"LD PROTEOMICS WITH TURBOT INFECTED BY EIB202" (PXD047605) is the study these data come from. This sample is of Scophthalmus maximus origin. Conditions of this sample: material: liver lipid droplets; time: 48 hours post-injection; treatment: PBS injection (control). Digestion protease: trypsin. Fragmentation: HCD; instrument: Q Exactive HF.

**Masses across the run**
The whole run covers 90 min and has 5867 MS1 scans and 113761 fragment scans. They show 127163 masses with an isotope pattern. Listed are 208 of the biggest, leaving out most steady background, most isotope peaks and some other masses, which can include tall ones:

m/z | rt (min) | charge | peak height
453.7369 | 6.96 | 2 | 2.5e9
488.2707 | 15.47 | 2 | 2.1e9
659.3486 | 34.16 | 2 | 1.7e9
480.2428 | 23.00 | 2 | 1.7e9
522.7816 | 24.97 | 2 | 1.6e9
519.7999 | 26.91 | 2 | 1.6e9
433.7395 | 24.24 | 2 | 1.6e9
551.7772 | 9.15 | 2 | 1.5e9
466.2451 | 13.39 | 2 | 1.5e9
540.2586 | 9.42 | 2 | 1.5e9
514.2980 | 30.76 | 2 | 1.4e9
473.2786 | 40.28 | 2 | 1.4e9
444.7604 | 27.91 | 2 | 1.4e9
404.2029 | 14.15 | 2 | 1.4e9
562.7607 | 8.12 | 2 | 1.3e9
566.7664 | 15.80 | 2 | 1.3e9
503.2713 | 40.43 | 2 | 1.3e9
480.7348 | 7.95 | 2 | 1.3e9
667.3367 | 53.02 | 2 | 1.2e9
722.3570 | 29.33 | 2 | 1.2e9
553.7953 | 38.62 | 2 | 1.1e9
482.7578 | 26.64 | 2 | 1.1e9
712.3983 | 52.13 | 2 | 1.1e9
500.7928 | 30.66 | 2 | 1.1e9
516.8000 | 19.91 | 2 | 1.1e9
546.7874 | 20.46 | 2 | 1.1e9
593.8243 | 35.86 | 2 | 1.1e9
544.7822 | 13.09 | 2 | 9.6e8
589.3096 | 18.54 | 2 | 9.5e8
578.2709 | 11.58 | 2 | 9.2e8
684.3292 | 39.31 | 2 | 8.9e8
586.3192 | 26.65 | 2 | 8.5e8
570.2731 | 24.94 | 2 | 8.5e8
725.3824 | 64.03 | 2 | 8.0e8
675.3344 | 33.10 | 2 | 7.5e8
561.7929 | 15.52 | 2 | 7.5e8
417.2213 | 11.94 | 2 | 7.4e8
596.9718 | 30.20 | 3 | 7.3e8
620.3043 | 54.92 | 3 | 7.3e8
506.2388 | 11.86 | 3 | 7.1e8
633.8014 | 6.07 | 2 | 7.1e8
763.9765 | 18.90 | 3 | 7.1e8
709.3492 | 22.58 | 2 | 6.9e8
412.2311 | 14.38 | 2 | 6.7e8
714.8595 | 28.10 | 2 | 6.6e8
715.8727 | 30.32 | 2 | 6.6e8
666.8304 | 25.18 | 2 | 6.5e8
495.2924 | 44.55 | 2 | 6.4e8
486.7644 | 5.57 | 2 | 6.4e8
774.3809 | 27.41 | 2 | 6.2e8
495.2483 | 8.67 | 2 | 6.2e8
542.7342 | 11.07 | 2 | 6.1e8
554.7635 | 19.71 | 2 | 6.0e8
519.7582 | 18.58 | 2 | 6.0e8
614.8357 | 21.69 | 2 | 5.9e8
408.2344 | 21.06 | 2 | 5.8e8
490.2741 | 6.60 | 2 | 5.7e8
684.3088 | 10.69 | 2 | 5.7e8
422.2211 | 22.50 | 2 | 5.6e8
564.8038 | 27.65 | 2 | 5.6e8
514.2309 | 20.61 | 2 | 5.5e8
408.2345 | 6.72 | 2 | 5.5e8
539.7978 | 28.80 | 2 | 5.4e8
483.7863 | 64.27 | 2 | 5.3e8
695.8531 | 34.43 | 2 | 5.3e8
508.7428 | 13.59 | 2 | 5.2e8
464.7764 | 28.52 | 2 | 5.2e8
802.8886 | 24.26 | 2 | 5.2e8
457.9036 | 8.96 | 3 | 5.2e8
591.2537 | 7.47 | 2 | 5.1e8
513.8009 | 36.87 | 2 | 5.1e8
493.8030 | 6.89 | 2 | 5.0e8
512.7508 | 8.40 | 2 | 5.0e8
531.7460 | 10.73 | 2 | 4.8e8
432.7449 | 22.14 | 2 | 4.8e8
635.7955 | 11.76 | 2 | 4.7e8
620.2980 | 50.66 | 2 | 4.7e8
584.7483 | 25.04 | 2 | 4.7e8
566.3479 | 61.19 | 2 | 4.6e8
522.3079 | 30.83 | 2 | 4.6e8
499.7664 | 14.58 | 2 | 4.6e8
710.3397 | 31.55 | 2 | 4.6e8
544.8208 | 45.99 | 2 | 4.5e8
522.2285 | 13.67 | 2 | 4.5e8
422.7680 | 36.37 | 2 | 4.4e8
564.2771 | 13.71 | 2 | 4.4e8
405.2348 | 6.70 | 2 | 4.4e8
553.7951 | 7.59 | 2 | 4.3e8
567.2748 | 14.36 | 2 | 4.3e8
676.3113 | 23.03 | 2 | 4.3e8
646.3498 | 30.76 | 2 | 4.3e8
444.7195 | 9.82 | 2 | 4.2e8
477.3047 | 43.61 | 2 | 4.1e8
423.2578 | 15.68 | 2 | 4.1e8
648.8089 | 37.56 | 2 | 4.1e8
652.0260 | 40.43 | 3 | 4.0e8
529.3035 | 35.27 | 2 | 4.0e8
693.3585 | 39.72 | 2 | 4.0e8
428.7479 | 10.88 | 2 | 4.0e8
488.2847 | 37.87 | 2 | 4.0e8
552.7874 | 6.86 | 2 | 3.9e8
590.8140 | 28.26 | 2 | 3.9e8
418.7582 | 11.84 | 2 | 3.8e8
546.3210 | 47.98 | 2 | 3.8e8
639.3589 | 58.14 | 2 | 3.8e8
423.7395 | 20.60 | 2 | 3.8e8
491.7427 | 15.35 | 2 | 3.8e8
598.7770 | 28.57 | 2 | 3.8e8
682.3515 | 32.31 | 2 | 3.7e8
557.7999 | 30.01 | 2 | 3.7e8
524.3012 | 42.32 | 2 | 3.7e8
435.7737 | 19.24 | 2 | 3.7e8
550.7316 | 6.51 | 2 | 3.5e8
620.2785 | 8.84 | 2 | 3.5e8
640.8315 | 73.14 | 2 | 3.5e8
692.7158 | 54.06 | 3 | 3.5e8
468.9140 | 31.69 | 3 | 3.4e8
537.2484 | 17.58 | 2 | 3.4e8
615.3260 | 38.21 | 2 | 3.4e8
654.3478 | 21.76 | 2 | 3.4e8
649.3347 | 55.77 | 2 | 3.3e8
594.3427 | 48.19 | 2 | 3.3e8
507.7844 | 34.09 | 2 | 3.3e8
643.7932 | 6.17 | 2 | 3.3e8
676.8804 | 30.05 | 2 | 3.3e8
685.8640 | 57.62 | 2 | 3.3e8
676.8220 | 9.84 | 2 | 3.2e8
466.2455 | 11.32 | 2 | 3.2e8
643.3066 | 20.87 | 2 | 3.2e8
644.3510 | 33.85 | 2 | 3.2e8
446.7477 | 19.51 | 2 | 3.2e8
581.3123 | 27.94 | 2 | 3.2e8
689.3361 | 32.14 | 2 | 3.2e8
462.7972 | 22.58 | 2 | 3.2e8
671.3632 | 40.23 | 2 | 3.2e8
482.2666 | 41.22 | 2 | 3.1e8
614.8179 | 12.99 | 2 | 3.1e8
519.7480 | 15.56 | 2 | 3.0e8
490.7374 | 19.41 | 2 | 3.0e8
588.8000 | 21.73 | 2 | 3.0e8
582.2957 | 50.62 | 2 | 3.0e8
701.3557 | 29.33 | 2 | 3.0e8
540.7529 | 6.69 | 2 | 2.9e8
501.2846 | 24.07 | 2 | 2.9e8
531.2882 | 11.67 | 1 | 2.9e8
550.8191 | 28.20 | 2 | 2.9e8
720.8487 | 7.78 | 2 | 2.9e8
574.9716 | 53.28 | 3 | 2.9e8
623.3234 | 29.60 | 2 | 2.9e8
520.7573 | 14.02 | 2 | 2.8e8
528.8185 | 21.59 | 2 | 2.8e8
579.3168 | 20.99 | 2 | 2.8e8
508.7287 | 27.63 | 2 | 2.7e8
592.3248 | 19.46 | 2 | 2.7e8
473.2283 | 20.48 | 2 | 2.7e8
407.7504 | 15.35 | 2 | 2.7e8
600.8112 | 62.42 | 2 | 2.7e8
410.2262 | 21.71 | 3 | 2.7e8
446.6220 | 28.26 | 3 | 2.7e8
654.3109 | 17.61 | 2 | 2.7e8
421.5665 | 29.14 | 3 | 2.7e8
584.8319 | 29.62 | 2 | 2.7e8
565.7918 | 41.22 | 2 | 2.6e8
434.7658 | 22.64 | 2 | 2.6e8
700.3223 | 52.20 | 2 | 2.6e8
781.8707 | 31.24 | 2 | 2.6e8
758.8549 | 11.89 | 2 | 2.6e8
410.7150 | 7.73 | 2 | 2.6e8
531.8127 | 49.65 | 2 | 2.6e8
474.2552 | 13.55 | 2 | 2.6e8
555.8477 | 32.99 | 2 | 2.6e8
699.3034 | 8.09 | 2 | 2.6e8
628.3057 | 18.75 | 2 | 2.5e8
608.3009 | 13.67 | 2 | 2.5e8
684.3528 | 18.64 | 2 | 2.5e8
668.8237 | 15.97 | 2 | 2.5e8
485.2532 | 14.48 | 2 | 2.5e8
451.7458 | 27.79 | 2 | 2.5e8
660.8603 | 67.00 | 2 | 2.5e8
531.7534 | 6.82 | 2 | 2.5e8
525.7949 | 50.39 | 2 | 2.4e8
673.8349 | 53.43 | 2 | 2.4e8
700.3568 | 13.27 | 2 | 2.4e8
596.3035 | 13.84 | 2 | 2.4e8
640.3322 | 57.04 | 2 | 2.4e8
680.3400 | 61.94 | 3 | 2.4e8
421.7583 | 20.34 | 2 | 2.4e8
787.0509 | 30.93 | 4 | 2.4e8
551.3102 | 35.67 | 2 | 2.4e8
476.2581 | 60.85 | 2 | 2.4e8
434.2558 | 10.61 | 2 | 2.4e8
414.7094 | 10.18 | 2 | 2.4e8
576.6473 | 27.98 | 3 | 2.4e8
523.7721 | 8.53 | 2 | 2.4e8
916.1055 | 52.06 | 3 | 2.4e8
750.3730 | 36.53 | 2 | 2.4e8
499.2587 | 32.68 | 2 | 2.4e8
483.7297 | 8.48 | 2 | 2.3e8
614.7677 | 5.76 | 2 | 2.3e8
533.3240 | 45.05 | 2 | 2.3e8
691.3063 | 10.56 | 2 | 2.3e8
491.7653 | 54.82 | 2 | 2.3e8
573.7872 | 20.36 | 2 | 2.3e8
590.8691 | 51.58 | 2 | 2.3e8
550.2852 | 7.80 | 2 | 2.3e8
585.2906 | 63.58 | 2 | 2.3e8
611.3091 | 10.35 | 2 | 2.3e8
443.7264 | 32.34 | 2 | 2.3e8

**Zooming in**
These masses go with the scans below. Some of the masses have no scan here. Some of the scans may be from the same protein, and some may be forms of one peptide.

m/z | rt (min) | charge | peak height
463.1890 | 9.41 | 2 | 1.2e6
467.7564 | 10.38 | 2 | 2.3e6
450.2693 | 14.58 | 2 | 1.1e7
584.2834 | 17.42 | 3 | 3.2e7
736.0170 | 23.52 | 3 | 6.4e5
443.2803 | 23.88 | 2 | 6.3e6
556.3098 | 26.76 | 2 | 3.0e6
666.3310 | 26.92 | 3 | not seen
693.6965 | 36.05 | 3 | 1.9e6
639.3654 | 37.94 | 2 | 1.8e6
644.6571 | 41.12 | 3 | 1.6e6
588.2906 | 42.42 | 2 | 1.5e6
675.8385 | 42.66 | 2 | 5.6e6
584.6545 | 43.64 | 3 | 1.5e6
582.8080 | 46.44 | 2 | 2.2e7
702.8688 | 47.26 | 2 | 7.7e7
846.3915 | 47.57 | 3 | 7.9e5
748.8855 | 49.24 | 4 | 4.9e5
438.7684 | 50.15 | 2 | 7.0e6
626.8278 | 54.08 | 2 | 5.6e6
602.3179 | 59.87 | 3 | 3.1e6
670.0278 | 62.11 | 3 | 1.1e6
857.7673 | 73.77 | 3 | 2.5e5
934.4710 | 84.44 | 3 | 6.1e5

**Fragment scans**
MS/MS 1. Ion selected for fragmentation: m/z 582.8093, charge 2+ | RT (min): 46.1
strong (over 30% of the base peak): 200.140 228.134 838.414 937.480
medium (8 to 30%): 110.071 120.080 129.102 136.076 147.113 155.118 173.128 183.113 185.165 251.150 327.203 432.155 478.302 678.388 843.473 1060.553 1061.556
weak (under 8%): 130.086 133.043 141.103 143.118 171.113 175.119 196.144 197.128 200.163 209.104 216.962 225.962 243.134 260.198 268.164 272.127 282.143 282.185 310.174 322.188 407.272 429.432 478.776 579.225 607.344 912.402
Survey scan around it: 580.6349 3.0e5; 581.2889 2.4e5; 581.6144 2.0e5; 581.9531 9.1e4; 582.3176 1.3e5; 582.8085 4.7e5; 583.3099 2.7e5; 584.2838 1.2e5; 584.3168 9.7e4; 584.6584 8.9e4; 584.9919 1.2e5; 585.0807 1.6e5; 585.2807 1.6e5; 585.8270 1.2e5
What each peak is:
147.113,y1 +K
260.198,y2 +L
407.272,y3 +F
478.302,y4 +A
607.344,y5 +E
678.388,y6 +A
838.414,y7 +C(+57.02)
937.480,y8 +V
228.134,b2 +NL
327.203,b3 +V
129.102,y1-H2O
130.086,y1-NH3
310.174,b3-NH3
200.140,a2
272.127,internal AEA
432.155,internal C(+57.02)AEA
120.080,F immonium
133.043,C(cam) immonium
Potential peptides: {"NLVC(+57.02)AEAFLK": "near certain"}
Protein: Complement C4B (Chido/Rodgers blood group) (c4b, A0A8D2ZDI2)

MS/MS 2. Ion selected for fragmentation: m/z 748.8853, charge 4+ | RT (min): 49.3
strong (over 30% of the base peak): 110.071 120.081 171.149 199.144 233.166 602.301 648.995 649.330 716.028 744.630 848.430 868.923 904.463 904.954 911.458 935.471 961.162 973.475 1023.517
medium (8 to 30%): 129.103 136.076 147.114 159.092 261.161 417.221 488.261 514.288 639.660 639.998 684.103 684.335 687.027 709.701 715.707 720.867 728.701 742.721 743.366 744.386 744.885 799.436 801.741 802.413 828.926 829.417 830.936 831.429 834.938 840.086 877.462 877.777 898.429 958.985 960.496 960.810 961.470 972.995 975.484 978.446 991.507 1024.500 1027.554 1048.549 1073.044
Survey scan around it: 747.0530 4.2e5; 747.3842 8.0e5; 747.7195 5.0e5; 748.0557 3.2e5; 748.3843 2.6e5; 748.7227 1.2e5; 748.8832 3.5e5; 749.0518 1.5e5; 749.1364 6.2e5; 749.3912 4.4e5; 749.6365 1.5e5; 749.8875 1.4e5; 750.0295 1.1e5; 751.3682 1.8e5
What each peak is:
417.221,y4
488.261,y5 +A
602.301,y6 +N
848.430,y8 +VF
935.471,y9 +S
1048.549,y10 +I
801.741,y21^3+
840.086,y22^3+ +D
877.777,y23^3+ +L
911.458,y24^3+ +T
960.496,y25^3+ +F
261.161,b2 +IF
830.936,b14^2+
904.463,b15^2+ +F
972.995,b16^2+ +H
648.995,b16^3+
1073.044,b18^2+ +IS
715.707,b18^3+
233.166,a2
744.386,p-H2O^4+
744.630,p-NH3^4+
110.071,H immonium
120.081,F immonium
649.330,b16^3+ 13C
744.885,p-NH3^4+ 13C
Potential peptides: {"IFTLDHTLRPHEEAFHISVFNAAGNR": "near certain"}
Protein: Complement C4B (Chido/Rodgers blood group) (c4b, A0A8D2ZDI2)

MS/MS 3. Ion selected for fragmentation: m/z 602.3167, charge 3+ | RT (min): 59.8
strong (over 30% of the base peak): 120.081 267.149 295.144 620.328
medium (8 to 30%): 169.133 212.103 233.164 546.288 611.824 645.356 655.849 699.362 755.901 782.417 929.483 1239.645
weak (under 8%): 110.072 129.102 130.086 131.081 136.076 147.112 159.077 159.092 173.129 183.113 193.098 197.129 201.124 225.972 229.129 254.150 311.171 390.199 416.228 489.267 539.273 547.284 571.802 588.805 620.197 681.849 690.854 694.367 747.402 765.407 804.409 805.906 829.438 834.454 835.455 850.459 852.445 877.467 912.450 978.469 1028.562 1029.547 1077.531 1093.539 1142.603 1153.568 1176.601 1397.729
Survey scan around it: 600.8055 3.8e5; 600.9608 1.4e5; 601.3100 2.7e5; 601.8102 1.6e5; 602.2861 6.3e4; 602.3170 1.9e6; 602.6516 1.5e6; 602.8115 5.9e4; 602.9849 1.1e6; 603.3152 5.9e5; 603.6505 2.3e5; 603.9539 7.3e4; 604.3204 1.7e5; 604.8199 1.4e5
What each peak is:
147.112,y1 +K
390.199,y3 +NE
489.267,y4 +V
546.288,y5 +G
645.356,y6 +V
782.417,y7 +H
929.483,y8 +F
1028.562,y9 +V
1142.603,y10 +N
571.802,y10^2+
1239.645,y11 +P
620.328,y11^2+
655.849,y12^2+ +A
1397.729,y13 +S
699.362,y13^2+
755.901,y14^2+ +I
829.438,y15^2+ +F
295.144,b2 +FF
765.407,b14^2+
129.102,y1-H2O
130.086,y1-NH3
912.450,y8-NH3
690.854,y13-NH3^2+
267.149,a2
131.081,internal SA-CO
159.077,internal SA
173.129,internal IS-CO
183.113,internal IS-H2O
201.124,internal IS
212.103,internal PN
311.171,internal PNV
694.367,internal PNVFHV
110.072,H immonium
120.081,F immonium
Potential peptides: {"FFISAPNVFHVGVNEK": "near certain"}
Protein: Complement C4B (Chido/Rodgers blood group) (c4b, A0A8D2ZDI2)

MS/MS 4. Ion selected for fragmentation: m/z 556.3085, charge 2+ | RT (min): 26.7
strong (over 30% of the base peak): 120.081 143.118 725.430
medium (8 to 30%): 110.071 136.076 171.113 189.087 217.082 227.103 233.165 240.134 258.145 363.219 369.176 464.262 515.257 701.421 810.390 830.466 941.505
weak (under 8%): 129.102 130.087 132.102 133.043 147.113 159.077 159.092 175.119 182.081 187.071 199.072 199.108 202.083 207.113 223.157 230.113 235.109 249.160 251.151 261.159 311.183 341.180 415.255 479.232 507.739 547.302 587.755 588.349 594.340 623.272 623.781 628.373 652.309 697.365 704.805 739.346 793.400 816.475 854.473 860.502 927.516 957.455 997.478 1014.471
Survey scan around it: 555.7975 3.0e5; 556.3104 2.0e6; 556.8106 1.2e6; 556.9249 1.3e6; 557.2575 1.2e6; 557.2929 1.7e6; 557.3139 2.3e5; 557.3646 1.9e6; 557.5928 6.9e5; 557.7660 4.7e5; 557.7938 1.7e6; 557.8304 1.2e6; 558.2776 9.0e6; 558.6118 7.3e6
What each peak is:
132.102,y1 +L
415.255,y4 +PSV
628.373,y6 +GR
725.430,y7 +P
363.219,y7^2+
854.473,y8 +E
941.505,y9 +S
171.113,b2 +GL
258.145,b3 +S
697.365,b7
240.134,b3-H2O
369.176,b4-H2O
143.118,a2
547.302,p-H2O^2+
189.087,internal SE-CO
199.072,internal SE-H2O
199.108,internal EP-CO
217.082,internal SE
227.103,internal EP
311.183,internal PGR
594.340,internal PGRPSV
Potential peptides: {"GLSEPGRPSVL": "near certain"}
Protein: Complement C4B (Chido/Rodgers blood group) (c4b, A0A8D2ZDI2)

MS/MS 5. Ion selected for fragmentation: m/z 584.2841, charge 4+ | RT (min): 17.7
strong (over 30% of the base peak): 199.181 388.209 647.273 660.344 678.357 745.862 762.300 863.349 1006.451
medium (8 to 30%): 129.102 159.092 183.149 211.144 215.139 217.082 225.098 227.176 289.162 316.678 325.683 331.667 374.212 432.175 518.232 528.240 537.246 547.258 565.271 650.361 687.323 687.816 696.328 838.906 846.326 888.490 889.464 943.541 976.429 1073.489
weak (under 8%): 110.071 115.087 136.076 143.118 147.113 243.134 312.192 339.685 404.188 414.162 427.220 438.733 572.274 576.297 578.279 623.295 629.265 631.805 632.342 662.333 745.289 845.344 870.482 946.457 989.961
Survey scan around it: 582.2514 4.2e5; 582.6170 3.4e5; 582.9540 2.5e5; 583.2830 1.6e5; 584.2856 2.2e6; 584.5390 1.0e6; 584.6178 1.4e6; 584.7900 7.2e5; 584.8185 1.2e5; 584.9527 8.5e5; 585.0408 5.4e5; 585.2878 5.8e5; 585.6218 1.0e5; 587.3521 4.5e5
What each peak is:
147.113,y1 +K
1006.451,y8
631.805,y10^2+ +QK
696.328,y11^2+ +E
745.862,y12^2+ +V
838.906,y13^2+ +W
989.961,y16^2+ +SNT
227.176,b2 +LL
129.102,y1-H2O
547.258,y4-NH3
623.295,y10-NH3^2+
687.323,y11-H2O^2+
687.816,y11-NH3^2+
199.181,a2
432.175,internal ESNT
159.092,W immonium
Potential peptides: {"LLESNTWVEQKPSEEEC(+57.02)KK": "very likely"}
Protein: Complement C4B (Chido/Rodgers blood group) (c4b, A0A8D2ZDI2)

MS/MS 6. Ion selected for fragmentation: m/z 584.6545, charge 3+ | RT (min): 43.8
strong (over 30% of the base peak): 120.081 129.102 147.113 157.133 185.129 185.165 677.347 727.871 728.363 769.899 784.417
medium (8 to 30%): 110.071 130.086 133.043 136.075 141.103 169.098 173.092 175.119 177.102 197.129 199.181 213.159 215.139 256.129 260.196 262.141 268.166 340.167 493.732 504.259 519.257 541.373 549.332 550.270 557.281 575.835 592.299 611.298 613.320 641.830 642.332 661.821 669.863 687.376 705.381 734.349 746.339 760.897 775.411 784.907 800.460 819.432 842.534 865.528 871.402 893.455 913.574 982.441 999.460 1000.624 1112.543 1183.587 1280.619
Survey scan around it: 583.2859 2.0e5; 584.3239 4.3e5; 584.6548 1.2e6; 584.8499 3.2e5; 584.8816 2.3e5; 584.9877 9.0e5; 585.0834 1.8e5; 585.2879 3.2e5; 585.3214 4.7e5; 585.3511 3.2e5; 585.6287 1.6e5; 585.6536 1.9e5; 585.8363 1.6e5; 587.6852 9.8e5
What each peak is:
147.113,y1 +K
262.141,y2 +D
519.257,y4 +WA
734.349,y6 +SQ
871.402,y7 +H
999.460,y8 +Q
1112.543,y9 +L
1183.587,y10 +A
592.299,y10^2+
641.830,y11^2+ +V
677.347,y12^2+ +A
727.871,y13^2+ +T
784.417,y14^2+ +L
185.129,b2 +AL
129.102,y1-H2O
130.086,y1-NH3
982.441,y8-NH3
775.411,y14-H2O^2+
157.133,a2
110.071,H immonium
642.332,y11^2+ 13C
Potential peptides: {"ALLTAVALQHSQWADK": "near certain"}
Protein: Complement C4B (Chido/Rodgers blood group) (c4b, A0A8D2ZDI2)

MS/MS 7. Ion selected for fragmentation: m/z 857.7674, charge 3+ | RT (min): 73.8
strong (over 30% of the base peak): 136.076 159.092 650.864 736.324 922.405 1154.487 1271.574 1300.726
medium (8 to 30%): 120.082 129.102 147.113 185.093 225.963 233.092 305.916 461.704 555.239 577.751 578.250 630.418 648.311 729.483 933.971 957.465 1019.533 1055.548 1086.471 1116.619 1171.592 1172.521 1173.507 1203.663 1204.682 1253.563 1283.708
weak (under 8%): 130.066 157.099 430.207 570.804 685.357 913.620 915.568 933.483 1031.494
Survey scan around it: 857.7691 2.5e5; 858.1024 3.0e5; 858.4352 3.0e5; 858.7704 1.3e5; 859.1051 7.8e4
What each peak is:
147.113,y1 +K
630.418,y6
729.483,y7 +V
915.568,y8 +W
1116.619,y10 +SN
1203.663,y11 +S
1300.726,y12 +P
650.864,y12^2+
736.324,b8
922.405,b9 +W
461.704,b9^2+
1172.521,b11 +YS
1271.574,b12 +V
129.102,y1-H2O
1283.708,y12-NH3
1055.548,y19-NH3^2+
1154.487,b11-H2O
577.751,b11-H2O^2+
578.250,b11-NH3^2+
1253.563,b12-H2O
157.099,internal PS-CO
185.093,internal PS
136.076,Y immonium
159.092,W immonium
Potential peptides: {"KGDGSYGAWYSVPSSNWVTALVVK": "very likely"}
Protein: Complement C4B (Chido/Rodgers blood group) (c4b, A0A8D2ZDI2)

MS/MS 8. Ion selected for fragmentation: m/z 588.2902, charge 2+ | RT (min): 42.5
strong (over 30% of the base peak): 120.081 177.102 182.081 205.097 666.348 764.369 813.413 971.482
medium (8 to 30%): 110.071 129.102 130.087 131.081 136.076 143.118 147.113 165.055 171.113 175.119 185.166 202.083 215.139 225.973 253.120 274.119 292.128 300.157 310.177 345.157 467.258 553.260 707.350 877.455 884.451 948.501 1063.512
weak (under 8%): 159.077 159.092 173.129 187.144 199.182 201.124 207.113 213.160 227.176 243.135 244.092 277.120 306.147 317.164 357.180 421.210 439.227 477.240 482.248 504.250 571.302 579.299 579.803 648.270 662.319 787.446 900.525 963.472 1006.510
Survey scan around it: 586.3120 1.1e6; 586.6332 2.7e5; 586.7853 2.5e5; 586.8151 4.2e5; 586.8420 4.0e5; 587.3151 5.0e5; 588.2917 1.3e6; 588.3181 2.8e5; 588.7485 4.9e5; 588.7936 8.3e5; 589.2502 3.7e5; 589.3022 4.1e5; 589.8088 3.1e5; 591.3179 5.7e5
What each peak is:
147.113,y1 +K
310.177,y2 +Y
553.260,y4 +NE
666.348,y5 +I
813.413,y6 +F
884.451,y7 +A
971.482,y8 +S
205.097,b2 +GF
292.128,b3 +S
129.102,y1-H2O
130.087,y1-NH3
421.210,y3-H2O
477.240,y8-H2O^2+
274.119,b3-H2O
345.157,b4-H2O
177.102,a2
131.081,internal SA-CO
159.077,internal SA
244.092,internal NE
306.147,internal FSA
357.180,internal INE
120.081,F immonium
136.076,Y immonium
Potential peptides: {"GFSAFINEYK": "near certain"}
Protein: Complement C4B (Chido/Rodgers blood group) (c4b, A0A8D2ZDI2)

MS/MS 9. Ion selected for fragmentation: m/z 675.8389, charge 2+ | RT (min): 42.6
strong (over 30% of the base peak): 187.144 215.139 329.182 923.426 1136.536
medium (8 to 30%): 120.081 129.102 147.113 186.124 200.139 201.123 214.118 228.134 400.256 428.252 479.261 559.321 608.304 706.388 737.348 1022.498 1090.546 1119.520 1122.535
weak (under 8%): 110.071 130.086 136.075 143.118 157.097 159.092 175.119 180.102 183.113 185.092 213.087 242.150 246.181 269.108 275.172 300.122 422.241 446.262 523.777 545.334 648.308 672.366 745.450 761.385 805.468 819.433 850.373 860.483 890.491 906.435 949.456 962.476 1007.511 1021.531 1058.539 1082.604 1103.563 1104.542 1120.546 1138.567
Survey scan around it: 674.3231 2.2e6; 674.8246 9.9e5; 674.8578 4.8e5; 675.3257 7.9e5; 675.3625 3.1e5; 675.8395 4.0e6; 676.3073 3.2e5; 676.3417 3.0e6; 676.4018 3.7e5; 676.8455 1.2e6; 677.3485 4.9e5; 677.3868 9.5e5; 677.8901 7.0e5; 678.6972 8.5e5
What each peak is:
147.113,y1 +K
275.172,y2 +Q
422.241,y3 +F
479.261,y4 +G
608.304,y5 +E
737.348,y6 +E
923.426,y7 +W
1022.498,y8 +V
1136.536,y9 +N
215.139,b2 +TL
329.182,b3 +N
428.252,b4 +V
129.102,y1-H2O
130.086,y1-NH3
1119.520,y9-NH3
187.144,a2
400.256,a4
186.124,internal NV-CO
200.139,internal LN-CO
214.118,internal NV
228.134,internal LN
120.081,F immonium
159.092,W immonium
Potential peptides: {"TLNVWEEGFQK": "near certain"}
Protein: Complement C4B (Chido/Rodgers blood group) (c4b, A0A8D2ZDI2)

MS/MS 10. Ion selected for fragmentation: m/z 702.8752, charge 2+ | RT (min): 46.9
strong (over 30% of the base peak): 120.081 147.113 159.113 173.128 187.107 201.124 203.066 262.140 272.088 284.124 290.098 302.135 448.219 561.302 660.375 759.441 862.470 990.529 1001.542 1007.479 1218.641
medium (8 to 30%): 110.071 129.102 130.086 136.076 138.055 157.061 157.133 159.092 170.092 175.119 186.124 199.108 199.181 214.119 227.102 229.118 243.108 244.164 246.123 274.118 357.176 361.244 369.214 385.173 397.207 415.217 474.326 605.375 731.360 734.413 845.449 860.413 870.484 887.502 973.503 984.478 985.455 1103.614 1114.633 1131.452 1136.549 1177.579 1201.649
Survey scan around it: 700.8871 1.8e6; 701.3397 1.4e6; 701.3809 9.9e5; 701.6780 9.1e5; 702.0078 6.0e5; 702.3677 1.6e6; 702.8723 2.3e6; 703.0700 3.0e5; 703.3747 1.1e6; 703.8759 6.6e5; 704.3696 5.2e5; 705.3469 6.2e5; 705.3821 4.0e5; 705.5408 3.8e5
What each peak is:
147.113,y1 +K
361.244,y3 +TL
474.326,y4 +I
605.375,y5 +M
734.413,y6 +E
862.470,y7 +Q
990.529,y8 +Q
1103.614,y9 +L
1218.641,y10 +D
187.107,b2 +SV
302.135,b3 +D
415.217,b4 +L
129.102,y1-H2O
130.086,y1-NH3
845.449,y7-NH3
973.503,y8-NH3
284.124,b3-H2O
397.207,b4-H2O
159.113,a2
357.176,internal DLQ
Potential peptides: {"SVDLQQEMITLK": "near certain"}
Protein: Complement C4B (Chido/Rodgers blood group) (c4b, A0A8D2ZDI2)

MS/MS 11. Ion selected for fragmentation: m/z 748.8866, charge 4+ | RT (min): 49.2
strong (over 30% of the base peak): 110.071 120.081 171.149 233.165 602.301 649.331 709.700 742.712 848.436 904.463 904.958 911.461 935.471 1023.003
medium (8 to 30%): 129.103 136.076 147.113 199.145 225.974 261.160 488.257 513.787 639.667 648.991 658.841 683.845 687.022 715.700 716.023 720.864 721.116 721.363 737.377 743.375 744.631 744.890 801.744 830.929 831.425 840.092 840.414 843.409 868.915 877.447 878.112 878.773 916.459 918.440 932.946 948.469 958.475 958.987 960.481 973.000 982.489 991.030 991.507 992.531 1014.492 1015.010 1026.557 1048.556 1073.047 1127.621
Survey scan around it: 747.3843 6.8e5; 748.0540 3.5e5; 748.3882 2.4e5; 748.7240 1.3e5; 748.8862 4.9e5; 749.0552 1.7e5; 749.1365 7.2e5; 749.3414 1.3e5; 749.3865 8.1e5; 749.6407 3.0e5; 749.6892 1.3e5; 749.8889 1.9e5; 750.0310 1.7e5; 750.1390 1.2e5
The same precursor as scan 2 and at about the same time. The peaks in common include scan 2's y6, y8, y9, y10, y21^3+, y22^3+, y24^3+ and y25^3+.
What each peak is:
488.257,y5
602.301,y6 +N
848.436,y8 +VF
935.471,y9 +S
1048.556,y10 +I
948.469,y17^2+
801.744,y21^3+
840.092,y22^3+ +D
911.461,y24^3+ +TL
683.845,y24^4+
960.481,y25^3+ +F
261.160,b2 +IF
830.929,b14^2+
904.463,b15^2+ +F
973.000,b16^2+ +H
648.991,b16^3+
1073.047,b18^2+ +IS
715.700,b18^3+
831.425,y8-NH3
918.440,y9-NH3
233.165,a2
744.631,p-NH3^4+
110.071,H immonium
120.081,F immonium
649.331,b16^3+ 13C
904.958,b15^2+ 13C
Potential peptides: {"IFTLDHTLRPHEEAFHISVFNAAGNR": "very likely"}
Protein: Complement C4B (Chido/Rodgers blood group) (c4b, A0A8D2ZDI2)

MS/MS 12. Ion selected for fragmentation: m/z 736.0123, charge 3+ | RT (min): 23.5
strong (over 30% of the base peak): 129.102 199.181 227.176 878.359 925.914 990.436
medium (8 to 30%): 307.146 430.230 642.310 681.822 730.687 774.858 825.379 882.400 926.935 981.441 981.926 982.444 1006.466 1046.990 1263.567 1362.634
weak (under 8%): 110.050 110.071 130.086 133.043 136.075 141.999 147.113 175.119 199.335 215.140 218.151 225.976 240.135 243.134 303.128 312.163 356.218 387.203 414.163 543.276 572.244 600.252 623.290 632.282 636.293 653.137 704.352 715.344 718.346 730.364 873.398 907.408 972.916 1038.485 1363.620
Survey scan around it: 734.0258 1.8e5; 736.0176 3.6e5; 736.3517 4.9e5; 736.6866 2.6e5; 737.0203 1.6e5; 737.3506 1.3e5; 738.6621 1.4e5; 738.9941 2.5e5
Relative to scan 5, this peptide measures about 128.09 Da lighter. Recurring here: that scan's b2 and y1. Moved by the same mass, divided by the ion's charge: that scan's y8 to 878.359 (y7 here), y11^2+ to 632.282 (y10^2+ here), y12^2+ to 681.822 (y11^2+ here), y13^2+ to 774.858 (y12^2+ here), y16^2+ to 925.914 (y15^2+ here).
What each peak is:
147.113,y1 +K
307.146,y2 +C(+57.02)
878.359,y7
1006.466,y8 +K
1263.567,y10 +EQ
632.282,y10^2+
1362.634,y11 +V
681.822,y11^2+
774.858,y12^2+ +W
825.379,y13^2+ +T
882.400,y14^2+ +N
925.914,y15^2+ +S
990.436,y16^2+ +E
1046.990,y17^2+ +L
227.176,b2 +LL
356.218,b3 +E
129.102,y1-H2O
130.086,y1-NH3
873.398,y14-H2O^2+
981.441,y16-H2O^2+
981.926,y16-NH3^2+
1038.485,y17-NH3^2+
199.181,a2
215.140,internal LE-CO
243.134,internal LE
303.128,internal SNT
387.203,internal TWV
133.043,C(cam) immonium
Potential peptides: {"LLESNTWVEQKPSEEEC(+57.02)K": "near certain"}
Protein: Complement C4B (Chido/Rodgers blood group) (c4b, A0A8D2ZDI2)

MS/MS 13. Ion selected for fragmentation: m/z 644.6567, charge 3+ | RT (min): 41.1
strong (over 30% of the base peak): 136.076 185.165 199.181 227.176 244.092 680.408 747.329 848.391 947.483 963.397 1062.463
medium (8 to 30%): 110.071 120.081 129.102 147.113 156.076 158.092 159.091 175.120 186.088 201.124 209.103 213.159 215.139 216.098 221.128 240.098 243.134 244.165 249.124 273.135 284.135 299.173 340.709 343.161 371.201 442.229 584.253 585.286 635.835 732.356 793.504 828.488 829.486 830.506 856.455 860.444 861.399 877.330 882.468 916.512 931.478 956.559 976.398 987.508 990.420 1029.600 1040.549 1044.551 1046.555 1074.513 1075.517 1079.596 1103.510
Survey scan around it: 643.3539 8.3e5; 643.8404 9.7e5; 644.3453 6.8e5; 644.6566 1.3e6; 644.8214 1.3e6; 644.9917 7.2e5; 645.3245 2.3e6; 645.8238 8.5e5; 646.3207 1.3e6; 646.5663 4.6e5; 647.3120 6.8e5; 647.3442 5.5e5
What each peak is:
147.113,y1 +K
371.201,y3 +SH
680.408,y6 +PVL
340.709,y6^2+
793.504,y7 +L
956.559,y8 +Y
877.330,b8
976.398,b9 +V
129.102,y1-H2O
110.071,H immonium
136.076,Y immonium
Potential peptides: {"SGEM(+15.99)QEAQVYLPVLSHK": "very likely"}
Protein: Complement C4B (Chido/Rodgers blood group) (c4b, A0A8D2ZDI2)

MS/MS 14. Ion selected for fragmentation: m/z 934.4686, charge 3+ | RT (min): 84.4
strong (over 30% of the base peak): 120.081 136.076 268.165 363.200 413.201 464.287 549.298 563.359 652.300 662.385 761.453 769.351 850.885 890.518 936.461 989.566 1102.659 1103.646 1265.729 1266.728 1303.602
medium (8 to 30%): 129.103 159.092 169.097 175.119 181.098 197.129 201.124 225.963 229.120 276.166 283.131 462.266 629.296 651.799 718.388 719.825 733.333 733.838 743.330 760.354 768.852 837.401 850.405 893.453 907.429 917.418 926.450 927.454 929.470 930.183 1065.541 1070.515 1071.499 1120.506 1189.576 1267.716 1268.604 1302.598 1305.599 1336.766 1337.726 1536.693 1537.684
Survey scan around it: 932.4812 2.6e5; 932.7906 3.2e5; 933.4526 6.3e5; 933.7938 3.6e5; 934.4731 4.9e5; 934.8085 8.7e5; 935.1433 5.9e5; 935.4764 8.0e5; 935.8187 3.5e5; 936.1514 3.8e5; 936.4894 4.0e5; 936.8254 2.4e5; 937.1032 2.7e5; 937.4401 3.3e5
What each peak is:
175.119,y1 +R
276.166,y2 +T
363.200,y3 +S
462.266,y4 +V
549.298,y5 +S
662.385,y6 +L
761.453,y7 +V
989.566,y9 +VE
1102.659,y10 +I
1336.766,y12 +AY
743.330,b6
1302.598,b11
651.799,b11^2+
733.333,b12^2+ +Y
1536.693,b13 +A
768.852,b13^2+
1070.515,b18^2+
201.124,internal TV
229.120,internal VE
413.201,internal PTVD
120.081,F immonium
136.076,Y immonium
652.300,b11^2+ 13C
1537.684,b13 13C
Potential peptides: {"VQHAC(+57.02)FFPTVDYAYIVEVLSVSTR": "near certain"}
Protein: Complement C4B (Chido/Rodgers blood group) (c4b, A0A8D2ZDI2)

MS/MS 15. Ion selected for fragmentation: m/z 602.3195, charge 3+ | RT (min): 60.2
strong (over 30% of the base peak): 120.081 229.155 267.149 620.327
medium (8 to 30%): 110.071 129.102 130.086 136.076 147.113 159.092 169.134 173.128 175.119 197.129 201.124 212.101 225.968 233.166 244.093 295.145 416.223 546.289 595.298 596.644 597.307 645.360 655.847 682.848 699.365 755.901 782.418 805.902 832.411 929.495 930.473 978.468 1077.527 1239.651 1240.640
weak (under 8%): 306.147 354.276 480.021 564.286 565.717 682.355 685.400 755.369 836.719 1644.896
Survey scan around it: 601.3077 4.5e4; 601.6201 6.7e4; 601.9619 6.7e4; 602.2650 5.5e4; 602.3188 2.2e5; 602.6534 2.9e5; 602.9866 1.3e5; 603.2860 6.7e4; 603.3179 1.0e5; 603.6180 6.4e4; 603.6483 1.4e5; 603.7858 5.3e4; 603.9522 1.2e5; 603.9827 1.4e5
The same precursor as scan 3 and at about the same time. Shared peaks include that scan's y6, y7, y8, y11, y11^2+, y12^2+, y13^2+ and y14^2+.
What each peak is:
147.113,y1 +K
546.289,y5
645.360,y6 +V
782.418,y7 +H
929.495,y8 +F
1239.651,y11 +PNV
620.327,y11^2+
655.847,y12^2+ +A
699.365,y13^2+ +S
755.901,y14^2+ +I
295.145,b2 +FF
129.102,y1-H2O
130.086,y1-NH3
267.149,a2
596.644,p-NH3^3+
173.128,internal IS-CO
201.124,internal IS
212.101,internal PN
244.093,internal NE
595.298,internal PNVFH
110.071,H immonium
120.081,F immonium
Potential peptides: {"FFISAPNVFHVGVNEK": "near certain"}
Protein: Complement C4B (Chido/Rodgers blood group) (c4b, A0A8D2ZDI2)

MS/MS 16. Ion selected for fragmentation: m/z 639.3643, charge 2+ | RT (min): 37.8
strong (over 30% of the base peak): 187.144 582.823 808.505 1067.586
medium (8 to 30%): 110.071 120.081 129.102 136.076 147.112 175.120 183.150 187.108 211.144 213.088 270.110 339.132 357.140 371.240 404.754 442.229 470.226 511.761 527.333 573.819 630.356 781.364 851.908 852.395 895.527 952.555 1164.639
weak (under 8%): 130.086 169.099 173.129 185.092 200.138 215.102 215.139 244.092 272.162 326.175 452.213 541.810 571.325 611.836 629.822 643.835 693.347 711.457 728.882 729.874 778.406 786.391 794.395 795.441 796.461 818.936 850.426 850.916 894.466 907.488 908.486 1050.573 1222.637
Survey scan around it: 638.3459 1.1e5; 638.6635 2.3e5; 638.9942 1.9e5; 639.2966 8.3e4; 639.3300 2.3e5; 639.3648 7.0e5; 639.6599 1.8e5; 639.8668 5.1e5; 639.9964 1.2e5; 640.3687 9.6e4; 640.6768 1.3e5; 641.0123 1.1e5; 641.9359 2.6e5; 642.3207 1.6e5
What each peak is:
175.120,y1 +R
371.240,y3 +PV
527.333,y5 +GV
711.457,y7 +AI
808.505,y8 +P
404.754,y8^2+
895.527,y9 +S
952.555,y10 +G
1067.586,y11 +D
1164.639,y12 +P
582.823,y12^2+
211.144,b2 +LP
326.175,b3 +D
470.226,b5 +GS
907.488,b10
1050.573,y11-NH3
573.819,y12-H2O^2+
452.213,b5-H2O
183.150,a2
442.229,a5
630.356,p-H2O^2+
169.099,internal PA
185.092,internal SP
213.088,internal PD
270.110,internal PDG
357.140,internal PDGS
908.486,b10 13C
Potential peptides: {"LPDGSPAIGVPVR": "near certain"}
Protein: Complement C4B (Chido/Rodgers blood group) (c4b, A0A8D2ZDI2)

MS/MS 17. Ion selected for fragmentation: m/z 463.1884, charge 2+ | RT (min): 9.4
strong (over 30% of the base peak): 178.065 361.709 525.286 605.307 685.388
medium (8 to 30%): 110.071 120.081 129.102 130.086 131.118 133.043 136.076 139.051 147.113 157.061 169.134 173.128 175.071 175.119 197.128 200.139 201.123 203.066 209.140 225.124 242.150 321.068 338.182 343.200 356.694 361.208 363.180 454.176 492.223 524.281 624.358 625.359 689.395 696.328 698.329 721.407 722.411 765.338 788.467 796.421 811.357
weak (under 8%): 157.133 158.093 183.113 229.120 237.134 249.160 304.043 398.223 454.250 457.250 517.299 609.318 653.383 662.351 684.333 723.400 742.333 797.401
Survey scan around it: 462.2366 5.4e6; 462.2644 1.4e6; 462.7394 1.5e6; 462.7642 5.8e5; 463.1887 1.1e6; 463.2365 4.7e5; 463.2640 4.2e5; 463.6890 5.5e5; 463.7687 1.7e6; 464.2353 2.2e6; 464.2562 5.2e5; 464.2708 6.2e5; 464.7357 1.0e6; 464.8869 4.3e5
What each peak is:
175.119,y1 +R
363.180,y3 +GM
492.223,y4 +E
605.307,y5 +L
765.338,y6 +C(+57.02)
321.068,b2 +C(+57.02)C(+57.02)
158.093,y1-NH3
133.043,a1
Potential peptides: {"C(+57.02)C(+57.02)LEGMR": "near certain"}
Protein: Complement C4B (Chido/Rodgers blood group) (c4b, A0A8D2ZDI2)

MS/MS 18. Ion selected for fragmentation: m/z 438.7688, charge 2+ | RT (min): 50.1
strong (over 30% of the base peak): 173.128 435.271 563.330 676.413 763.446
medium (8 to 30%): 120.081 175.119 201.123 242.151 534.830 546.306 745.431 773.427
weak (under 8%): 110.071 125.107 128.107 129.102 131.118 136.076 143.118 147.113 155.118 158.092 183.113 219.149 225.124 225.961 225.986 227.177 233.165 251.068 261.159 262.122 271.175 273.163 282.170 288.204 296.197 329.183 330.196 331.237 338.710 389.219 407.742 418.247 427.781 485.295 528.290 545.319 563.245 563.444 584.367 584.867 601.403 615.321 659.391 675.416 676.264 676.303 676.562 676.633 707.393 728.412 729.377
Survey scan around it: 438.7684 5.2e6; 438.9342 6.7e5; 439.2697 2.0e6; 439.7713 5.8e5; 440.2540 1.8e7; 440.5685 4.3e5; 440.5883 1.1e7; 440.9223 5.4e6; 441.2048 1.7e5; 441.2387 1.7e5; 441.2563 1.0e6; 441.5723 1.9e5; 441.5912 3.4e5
What each peak is:
175.119,y1 +R
288.204,y2 +L
435.271,y3 +F
563.330,y4 +Q
282.170,y4^2+
676.413,y5 +L
338.710,y5^2+
763.446,y6 +S
201.123,b2 +LS
158.092,y1-NH3
271.175,y2-NH3
418.247,y3-NH3
545.319,y4-H2O
546.306,y4-NH3
659.391,y5-NH3
330.196,y5-NH3^2+
745.431,y6-H2O
183.113,b2-H2O
296.197,b3-H2O
173.128,a2
233.165,internal FL-CO
242.151,internal LQ
261.159,internal FL
329.183,internal SLQ
389.219,internal LQF
120.081,F immonium
Potential peptides: {"LSLQFLR": "near certain"}
Protein: Complement C4B (Chido/Rodgers blood group) (c4b, A0A8D2ZDI2)

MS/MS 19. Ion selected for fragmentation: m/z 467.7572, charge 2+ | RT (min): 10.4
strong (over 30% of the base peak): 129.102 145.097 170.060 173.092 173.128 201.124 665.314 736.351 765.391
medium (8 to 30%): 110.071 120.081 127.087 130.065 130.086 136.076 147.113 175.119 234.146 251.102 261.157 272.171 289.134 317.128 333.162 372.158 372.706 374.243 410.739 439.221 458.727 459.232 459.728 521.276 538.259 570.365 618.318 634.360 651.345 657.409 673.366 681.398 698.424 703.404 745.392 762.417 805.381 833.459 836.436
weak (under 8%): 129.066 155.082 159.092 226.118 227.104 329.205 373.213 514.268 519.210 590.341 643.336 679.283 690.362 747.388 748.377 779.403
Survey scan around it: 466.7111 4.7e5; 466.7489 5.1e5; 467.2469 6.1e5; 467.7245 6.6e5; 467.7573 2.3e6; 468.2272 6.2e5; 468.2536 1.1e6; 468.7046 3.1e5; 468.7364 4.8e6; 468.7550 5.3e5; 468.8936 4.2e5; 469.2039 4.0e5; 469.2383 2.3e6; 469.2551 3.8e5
What each peak is:
147.113,y1 +K
261.157,y2 +N
374.243,y3 +I
521.276,y4 +M(+15.99)
634.360,y5 +L
762.417,y6 +Q
833.459,y7 +A
173.092,b2 +TA
129.102,y1-H2O
130.086,y1-NH3
570.365,y5-CH4SO
698.424,y6-CH4SO
745.392,y6-NH3
155.082,b2-H2O
145.097,a2
Potential peptides: {"TAQLM(+15.99)INK": "near certain"}
Protein: Complement C4B (Chido/Rodgers blood group) (c4b, A0A8D2ZDI2)

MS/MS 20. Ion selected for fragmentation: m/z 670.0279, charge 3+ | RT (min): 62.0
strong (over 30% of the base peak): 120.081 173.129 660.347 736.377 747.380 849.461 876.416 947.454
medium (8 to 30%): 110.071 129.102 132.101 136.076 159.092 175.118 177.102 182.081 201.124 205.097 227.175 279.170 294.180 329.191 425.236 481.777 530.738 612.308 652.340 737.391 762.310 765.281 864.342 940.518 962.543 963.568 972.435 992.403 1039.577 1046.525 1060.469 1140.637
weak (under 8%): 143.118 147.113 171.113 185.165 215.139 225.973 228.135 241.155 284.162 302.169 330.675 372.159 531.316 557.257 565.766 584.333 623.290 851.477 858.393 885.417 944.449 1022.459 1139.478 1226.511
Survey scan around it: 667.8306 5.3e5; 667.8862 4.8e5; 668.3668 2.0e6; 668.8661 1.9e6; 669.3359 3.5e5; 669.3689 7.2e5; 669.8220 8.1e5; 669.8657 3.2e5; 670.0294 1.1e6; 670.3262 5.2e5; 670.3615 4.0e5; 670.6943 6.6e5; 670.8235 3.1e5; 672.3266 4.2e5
What each peak is:
175.118,y1 +R
329.191,y3 +PG
660.347,y6 +PSF
330.675,y6^2+
747.380,y7 +S
876.416,y8 +E
947.454,y9 +A
1046.525,y10 +V
623.290,b5
736.377,b6 +L
849.461,b7 +L
425.236,b7^2+
962.543,b8 +L
481.777,b8^2+
531.316,b9^2+ +V
143.118,internal VA-CO
171.113,internal VA
227.175,internal LL
110.071,H immonium
120.081,F immonium
136.076,Y immonium
Potential peptides: {"HQPPYLLLVAESPSFPGR": "near certain"}
Protein: Complement C4B (Chido/Rodgers blood group) (c4b, A0A8D2ZDI2)

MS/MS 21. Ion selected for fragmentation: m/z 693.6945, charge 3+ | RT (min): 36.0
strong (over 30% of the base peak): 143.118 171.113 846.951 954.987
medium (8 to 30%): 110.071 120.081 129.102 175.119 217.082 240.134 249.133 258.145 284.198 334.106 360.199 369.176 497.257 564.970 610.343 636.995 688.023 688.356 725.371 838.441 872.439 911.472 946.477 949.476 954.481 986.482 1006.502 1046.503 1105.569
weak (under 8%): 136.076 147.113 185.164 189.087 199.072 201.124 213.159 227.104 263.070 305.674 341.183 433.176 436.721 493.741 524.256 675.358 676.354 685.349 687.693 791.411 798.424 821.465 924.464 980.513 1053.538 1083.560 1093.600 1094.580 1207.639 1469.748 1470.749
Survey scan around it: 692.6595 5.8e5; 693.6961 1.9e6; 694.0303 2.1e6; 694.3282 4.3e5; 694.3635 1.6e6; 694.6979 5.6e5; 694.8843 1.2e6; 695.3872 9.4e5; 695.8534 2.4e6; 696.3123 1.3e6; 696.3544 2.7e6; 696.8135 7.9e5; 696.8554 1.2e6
Relative to scan 4, this peptide measures about 967.46 Da heavier. Shared peaks include scan 4's b2 and b3. Shifted by that mass, divided by the ion's charge: that scan's y7^2+ to 846.951 (y15^2+ here).
What each peak is:
175.119,y1 +R
360.199,y3 +GQ
497.257,y4 +H
249.133,y4^2+
610.343,y5 +L
305.674,y5^2+
725.371,y6 +D
872.439,y7 +F
436.721,y7^2+
986.482,y8 +N
493.741,y8^2+
798.424,y14^2+
846.951,y15^2+ +P
911.472,y16^2+ +E
954.987,y17^2+ +S
636.995,y17^3+
171.113,b2 +GL
258.145,b3 +S
980.513,b10
1093.600,b11 +L
1207.639,b12 +N
1469.748,b14 +FD
838.441,y15-NH3^2+
946.477,y17-NH3^2+
240.134,b3-H2O
369.176,b4-H2O
143.118,a2
687.693,p-H2O^3+
688.023,p-NH3^3+
185.164,internal VL-CO
189.087,internal SE-CO
199.072,internal SE-H2O
201.124,internal LS
213.159,internal VL
217.082,internal SE
227.104,internal EP
110.071,H immonium
120.081,F immonium
688.356,p-NH3^3+ 13C
1470.749,b14 13C
Potential peptides: {"GLSEPGRPSVLNFDLHGQR": "near certain"}
Protein: Complement C4B (Chido/Rodgers blood group) (c4b, A0A8D2ZDI2)

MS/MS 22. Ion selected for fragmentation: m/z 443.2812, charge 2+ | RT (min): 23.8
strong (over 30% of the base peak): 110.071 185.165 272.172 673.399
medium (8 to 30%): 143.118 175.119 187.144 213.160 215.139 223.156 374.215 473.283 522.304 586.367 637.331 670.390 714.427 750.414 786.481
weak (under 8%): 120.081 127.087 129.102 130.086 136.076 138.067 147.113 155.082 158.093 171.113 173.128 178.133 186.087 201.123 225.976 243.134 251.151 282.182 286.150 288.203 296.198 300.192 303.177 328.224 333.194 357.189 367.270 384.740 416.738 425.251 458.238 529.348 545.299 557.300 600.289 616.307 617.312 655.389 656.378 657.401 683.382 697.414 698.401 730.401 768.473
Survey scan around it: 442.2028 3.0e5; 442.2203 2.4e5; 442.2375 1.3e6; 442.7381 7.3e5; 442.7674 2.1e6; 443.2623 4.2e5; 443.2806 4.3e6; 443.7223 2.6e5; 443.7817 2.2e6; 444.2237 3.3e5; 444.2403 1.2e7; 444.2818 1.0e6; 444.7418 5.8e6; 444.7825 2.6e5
What each peak is:
175.119,y1 +R
303.177,y2 +Q
374.215,y3 +A
473.283,y4 +V
586.367,y5 +L
673.399,y6 +S
786.481,y7 +L
213.160,b2 +VL
300.192,b3 +S
158.093,y1-NH3
286.150,y2-NH3
357.189,y3-NH3
655.389,y6-H2O
656.378,y6-NH3
768.473,y7-H2O
384.740,y7-H2O^2+
282.182,b3-H2O
185.165,a2
143.118,internal VA-CO
171.113,internal VA
173.128,internal LS-CO
201.123,internal LS
Potential peptides: {"VLSLVAQR": "near certain"}
Protein: Complement C4B (Chido/Rodgers blood group) (c4b, A0A8D2ZDI2)
Likely also present: TLLVADPR, 2+, precursor 442.76. Ions: b2 215.139, y2 272.172, b3 328.224, y4 458.238, y5 557.300, y6 670.390

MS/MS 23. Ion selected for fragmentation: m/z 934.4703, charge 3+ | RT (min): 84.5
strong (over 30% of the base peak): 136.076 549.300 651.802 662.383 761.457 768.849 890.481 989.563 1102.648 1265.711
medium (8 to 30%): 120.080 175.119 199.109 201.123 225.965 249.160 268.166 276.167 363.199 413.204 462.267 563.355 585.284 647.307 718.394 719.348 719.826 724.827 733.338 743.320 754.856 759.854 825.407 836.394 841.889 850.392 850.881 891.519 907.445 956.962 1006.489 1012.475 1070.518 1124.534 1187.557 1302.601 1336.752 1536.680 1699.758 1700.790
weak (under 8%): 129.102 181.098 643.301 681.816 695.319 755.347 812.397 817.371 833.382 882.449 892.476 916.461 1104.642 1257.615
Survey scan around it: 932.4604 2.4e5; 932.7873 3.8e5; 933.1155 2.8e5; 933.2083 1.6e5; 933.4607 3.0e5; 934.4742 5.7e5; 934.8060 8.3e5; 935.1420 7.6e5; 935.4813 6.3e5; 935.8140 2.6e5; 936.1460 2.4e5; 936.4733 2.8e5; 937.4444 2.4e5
The same precursor as scan 14 and at about the same time. Recurring here: that scan's y3, y4, y5, y6, y7, y9, y10 and y12.
What each peak is:
175.119,y1 +R
276.167,y2 +T
363.199,y3 +S
462.267,y4 +V
549.300,y5 +S
662.383,y6 +L
761.457,y7 +V
989.563,y9 +VE
1102.648,y10 +I
1265.711,y11 +Y
1336.752,y12 +A
743.320,b6
1187.557,b10
1302.601,b11 +D
651.802,b11^2+
733.338,b12^2+ +Y
1536.680,b13 +A
768.849,b13^2+
1699.758,b14 +Y
850.392,b14^2+
1070.518,b18^2+
585.284,b10-H2O^2+
724.827,b12-NH3^2+
759.854,b13-H2O^2+
1012.475,b17-NH3^2+
181.098,internal PT-H2O
199.109,internal PT
201.123,internal TV
413.204,internal PTVD
647.307,internal PTVDYA
120.080,F immonium
136.076,Y immonium
Potential peptides: {"VQHAC(+57.02)FFPTVDYAYIVEVLSVSTR": "near certain"}
Protein: Complement C4B (Chido/Rodgers blood group) (c4b, A0A8D2ZDI2)

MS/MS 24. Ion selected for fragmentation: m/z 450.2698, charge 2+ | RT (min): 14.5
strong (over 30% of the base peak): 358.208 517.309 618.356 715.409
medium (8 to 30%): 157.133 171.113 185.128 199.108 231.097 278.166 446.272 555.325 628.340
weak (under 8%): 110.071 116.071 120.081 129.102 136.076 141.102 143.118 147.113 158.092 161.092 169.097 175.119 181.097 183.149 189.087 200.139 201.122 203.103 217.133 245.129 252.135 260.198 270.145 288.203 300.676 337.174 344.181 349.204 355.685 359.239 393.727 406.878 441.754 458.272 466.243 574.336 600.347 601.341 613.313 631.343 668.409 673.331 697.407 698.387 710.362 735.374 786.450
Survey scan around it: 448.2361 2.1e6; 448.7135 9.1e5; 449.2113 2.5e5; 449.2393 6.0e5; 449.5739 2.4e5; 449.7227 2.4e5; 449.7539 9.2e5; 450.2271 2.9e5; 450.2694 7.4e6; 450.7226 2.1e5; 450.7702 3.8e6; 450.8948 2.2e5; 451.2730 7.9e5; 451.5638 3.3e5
What each peak is:
175.119,y1 +R
288.203,y2 +L
359.239,y3 +A
446.272,y4 +S
517.309,y5 +A
618.356,y6 +T
715.409,y7 +P
358.208,y7^2+
786.450,y8 +A
393.727,y8^2+
185.128,b2 +LA
158.092,y1-NH3
600.347,y6-H2O
300.676,y6-H2O^2+
698.387,y7-NH3
349.204,y7-H2O^2+
157.133,a2
441.754,p-NH3^2+
141.102,internal AP-CO
169.097,internal AP
171.113,internal PT-CO
181.097,internal PT-H2O
199.108,internal PT
252.135,internal APT-H2O
270.145,internal APT
Potential peptides: {"LAPTASALR": "near certain"}
Protein: Complement C4B (Chido/Rodgers blood group) (c4b, A0A8D2ZDI2)

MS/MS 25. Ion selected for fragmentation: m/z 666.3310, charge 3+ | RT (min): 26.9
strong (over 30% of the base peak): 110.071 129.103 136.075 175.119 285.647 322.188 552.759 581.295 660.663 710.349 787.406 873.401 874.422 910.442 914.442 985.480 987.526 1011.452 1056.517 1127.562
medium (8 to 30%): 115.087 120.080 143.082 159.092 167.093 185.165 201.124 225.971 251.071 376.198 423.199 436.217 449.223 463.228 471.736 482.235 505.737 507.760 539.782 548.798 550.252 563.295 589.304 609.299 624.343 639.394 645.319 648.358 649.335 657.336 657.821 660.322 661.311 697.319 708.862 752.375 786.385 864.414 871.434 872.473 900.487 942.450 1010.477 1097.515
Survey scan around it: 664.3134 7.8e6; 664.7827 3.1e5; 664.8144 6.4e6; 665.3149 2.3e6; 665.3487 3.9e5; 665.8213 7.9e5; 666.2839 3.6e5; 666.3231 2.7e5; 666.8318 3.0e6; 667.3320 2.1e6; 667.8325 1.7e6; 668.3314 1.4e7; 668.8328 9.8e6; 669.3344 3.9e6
What each peak is:
175.119,y1 +R
482.235,y4 +SYG
581.295,y5 +V
710.349,y6 +E
873.401,y7 +Y
1010.477,y8 +H
505.737,y8^2+
1097.515,y9 +S
864.414,y14^2+
624.343,b5
787.406,b6 +Y
900.487,b7 +I
987.526,b8 +S
708.862,b11^2+ +HYE
563.295,y5-H2O
874.422,b14-H2O^2+
660.322,p-H2O^3+
660.663,p-NH3^3+
110.071,H immonium
136.075,Y immonium
Potential peptides: {"RLPEQYISHYEVSYGR": "near certain"}
Protein: Complement C4B (Chido/Rodgers blood group) (c4b, A0A8D2ZDI2)

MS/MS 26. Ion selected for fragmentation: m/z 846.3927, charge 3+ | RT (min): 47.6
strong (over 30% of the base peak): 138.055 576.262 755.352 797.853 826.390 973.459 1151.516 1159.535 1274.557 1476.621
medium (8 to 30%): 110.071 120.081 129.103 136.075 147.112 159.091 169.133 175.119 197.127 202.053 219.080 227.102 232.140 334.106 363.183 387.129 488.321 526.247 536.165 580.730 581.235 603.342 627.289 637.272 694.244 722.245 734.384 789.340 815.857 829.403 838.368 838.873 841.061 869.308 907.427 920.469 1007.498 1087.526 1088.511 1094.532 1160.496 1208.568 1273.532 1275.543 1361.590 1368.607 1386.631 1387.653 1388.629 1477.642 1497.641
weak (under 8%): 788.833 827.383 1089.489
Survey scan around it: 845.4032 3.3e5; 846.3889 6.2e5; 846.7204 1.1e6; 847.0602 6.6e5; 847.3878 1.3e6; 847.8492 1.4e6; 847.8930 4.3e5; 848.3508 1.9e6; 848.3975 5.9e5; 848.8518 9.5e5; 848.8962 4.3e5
What each peak is:
175.119,y1 +R
907.427,y7
1151.516,y9 +PM(+15.99)
576.262,y9^2+
580.730,b10^2+
1273.532,b11 +L
637.272,b11^2+
1386.631,b12 +I
815.857,b14^2+ +PM(+15.99)
973.459,b17^2+ +TLT
1368.607,b12-H2O
110.071,H immonium
120.081,F immonium
Potential peptides: {"LQEC(+57.02)C(+57.02)GHGFALIPM(+15.99)TLTC(+57.02)QER": "long shot"}
Protein: Complement C4B (Chido/Rodgers blood group) (c4b, A0A8D2ZDI2), if the peptide is right

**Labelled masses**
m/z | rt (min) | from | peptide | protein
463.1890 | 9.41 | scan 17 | C(+57.02)C(+57.02)LEGMR | c4b
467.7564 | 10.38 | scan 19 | TAQLM(+15.99)INK | c4b
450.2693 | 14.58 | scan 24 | LAPTASALR | c4b
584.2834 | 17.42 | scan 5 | LLESNTWVEQKPSEEEC(+57.02)KK | c4b
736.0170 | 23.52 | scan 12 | LLESNTWVEQKPSEEEC(+57.02)K | c4b
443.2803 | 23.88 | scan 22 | VLSLVAQR | c4b
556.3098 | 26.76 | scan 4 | GLSEPGRPSVL | c4b
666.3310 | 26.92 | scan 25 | RLPEQYISHYEVSYGR | c4b
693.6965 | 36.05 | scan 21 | GLSEPGRPSVLNFDLHGQR | c4b
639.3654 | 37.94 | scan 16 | LPDGSPAIGVPVR | c4b
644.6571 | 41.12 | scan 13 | SGEM(+15.99)QEAQVYLPVLSHK | c4b
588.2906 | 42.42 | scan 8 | GFSAFINEYK | c4b
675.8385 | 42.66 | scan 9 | TLNVWEEGFQK | c4b
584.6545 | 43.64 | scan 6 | ALLTAVALQHSQWADK | c4b
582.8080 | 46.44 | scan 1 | NLVC(+57.02)AEAFLK | c4b
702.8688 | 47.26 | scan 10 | SVDLQQEMITLK | c4b
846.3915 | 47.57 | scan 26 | LQEC(+57.02)C(+57.02)GHGFALIPM(+15.99)TLTC(+57.02)QER (only a guess) | c4b, if the peptide is right
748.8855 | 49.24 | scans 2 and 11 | IFTLDHTLRPHEEAFHISVFNAAGNR | c4b
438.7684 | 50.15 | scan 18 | LSLQFLR | c4b
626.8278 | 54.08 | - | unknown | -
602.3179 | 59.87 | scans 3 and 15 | FFISAPNVFHVGVNEK | c4b
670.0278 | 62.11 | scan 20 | HQPPYLLLVAESPSFPGR | c4b
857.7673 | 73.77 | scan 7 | KGDGSYGAWYSVPSSNWVTALVVK | c4b
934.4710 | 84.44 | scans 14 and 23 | VQHAC(+57.02)FFPTVDYAYIVEVLSVSTR | c4b

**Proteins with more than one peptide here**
- Scans 1, 2, 3, 4, 5, 6, 7, 8, 9, 10, 11, 12, 13, 14, 15, 16, 17, 18, 19, 20, 21, 22, 23, 24 and 25: 22 peptides of Complement C4B (Chido/Rodgers blood group) (c4b, A0A8D2ZDI2). These scans cover residues 25-40, 83-90, 101-118, 151-176, 346-362, 388-400, 561-579, 659-670, 708-724, 917-927, 1003-1011, 1046-1077, 1145-1151, 1243-1258, 1470-1485, 1580-1603, 1668-1686 and 1695-1704 of its 1710 residues. Scan 26 may belong here too.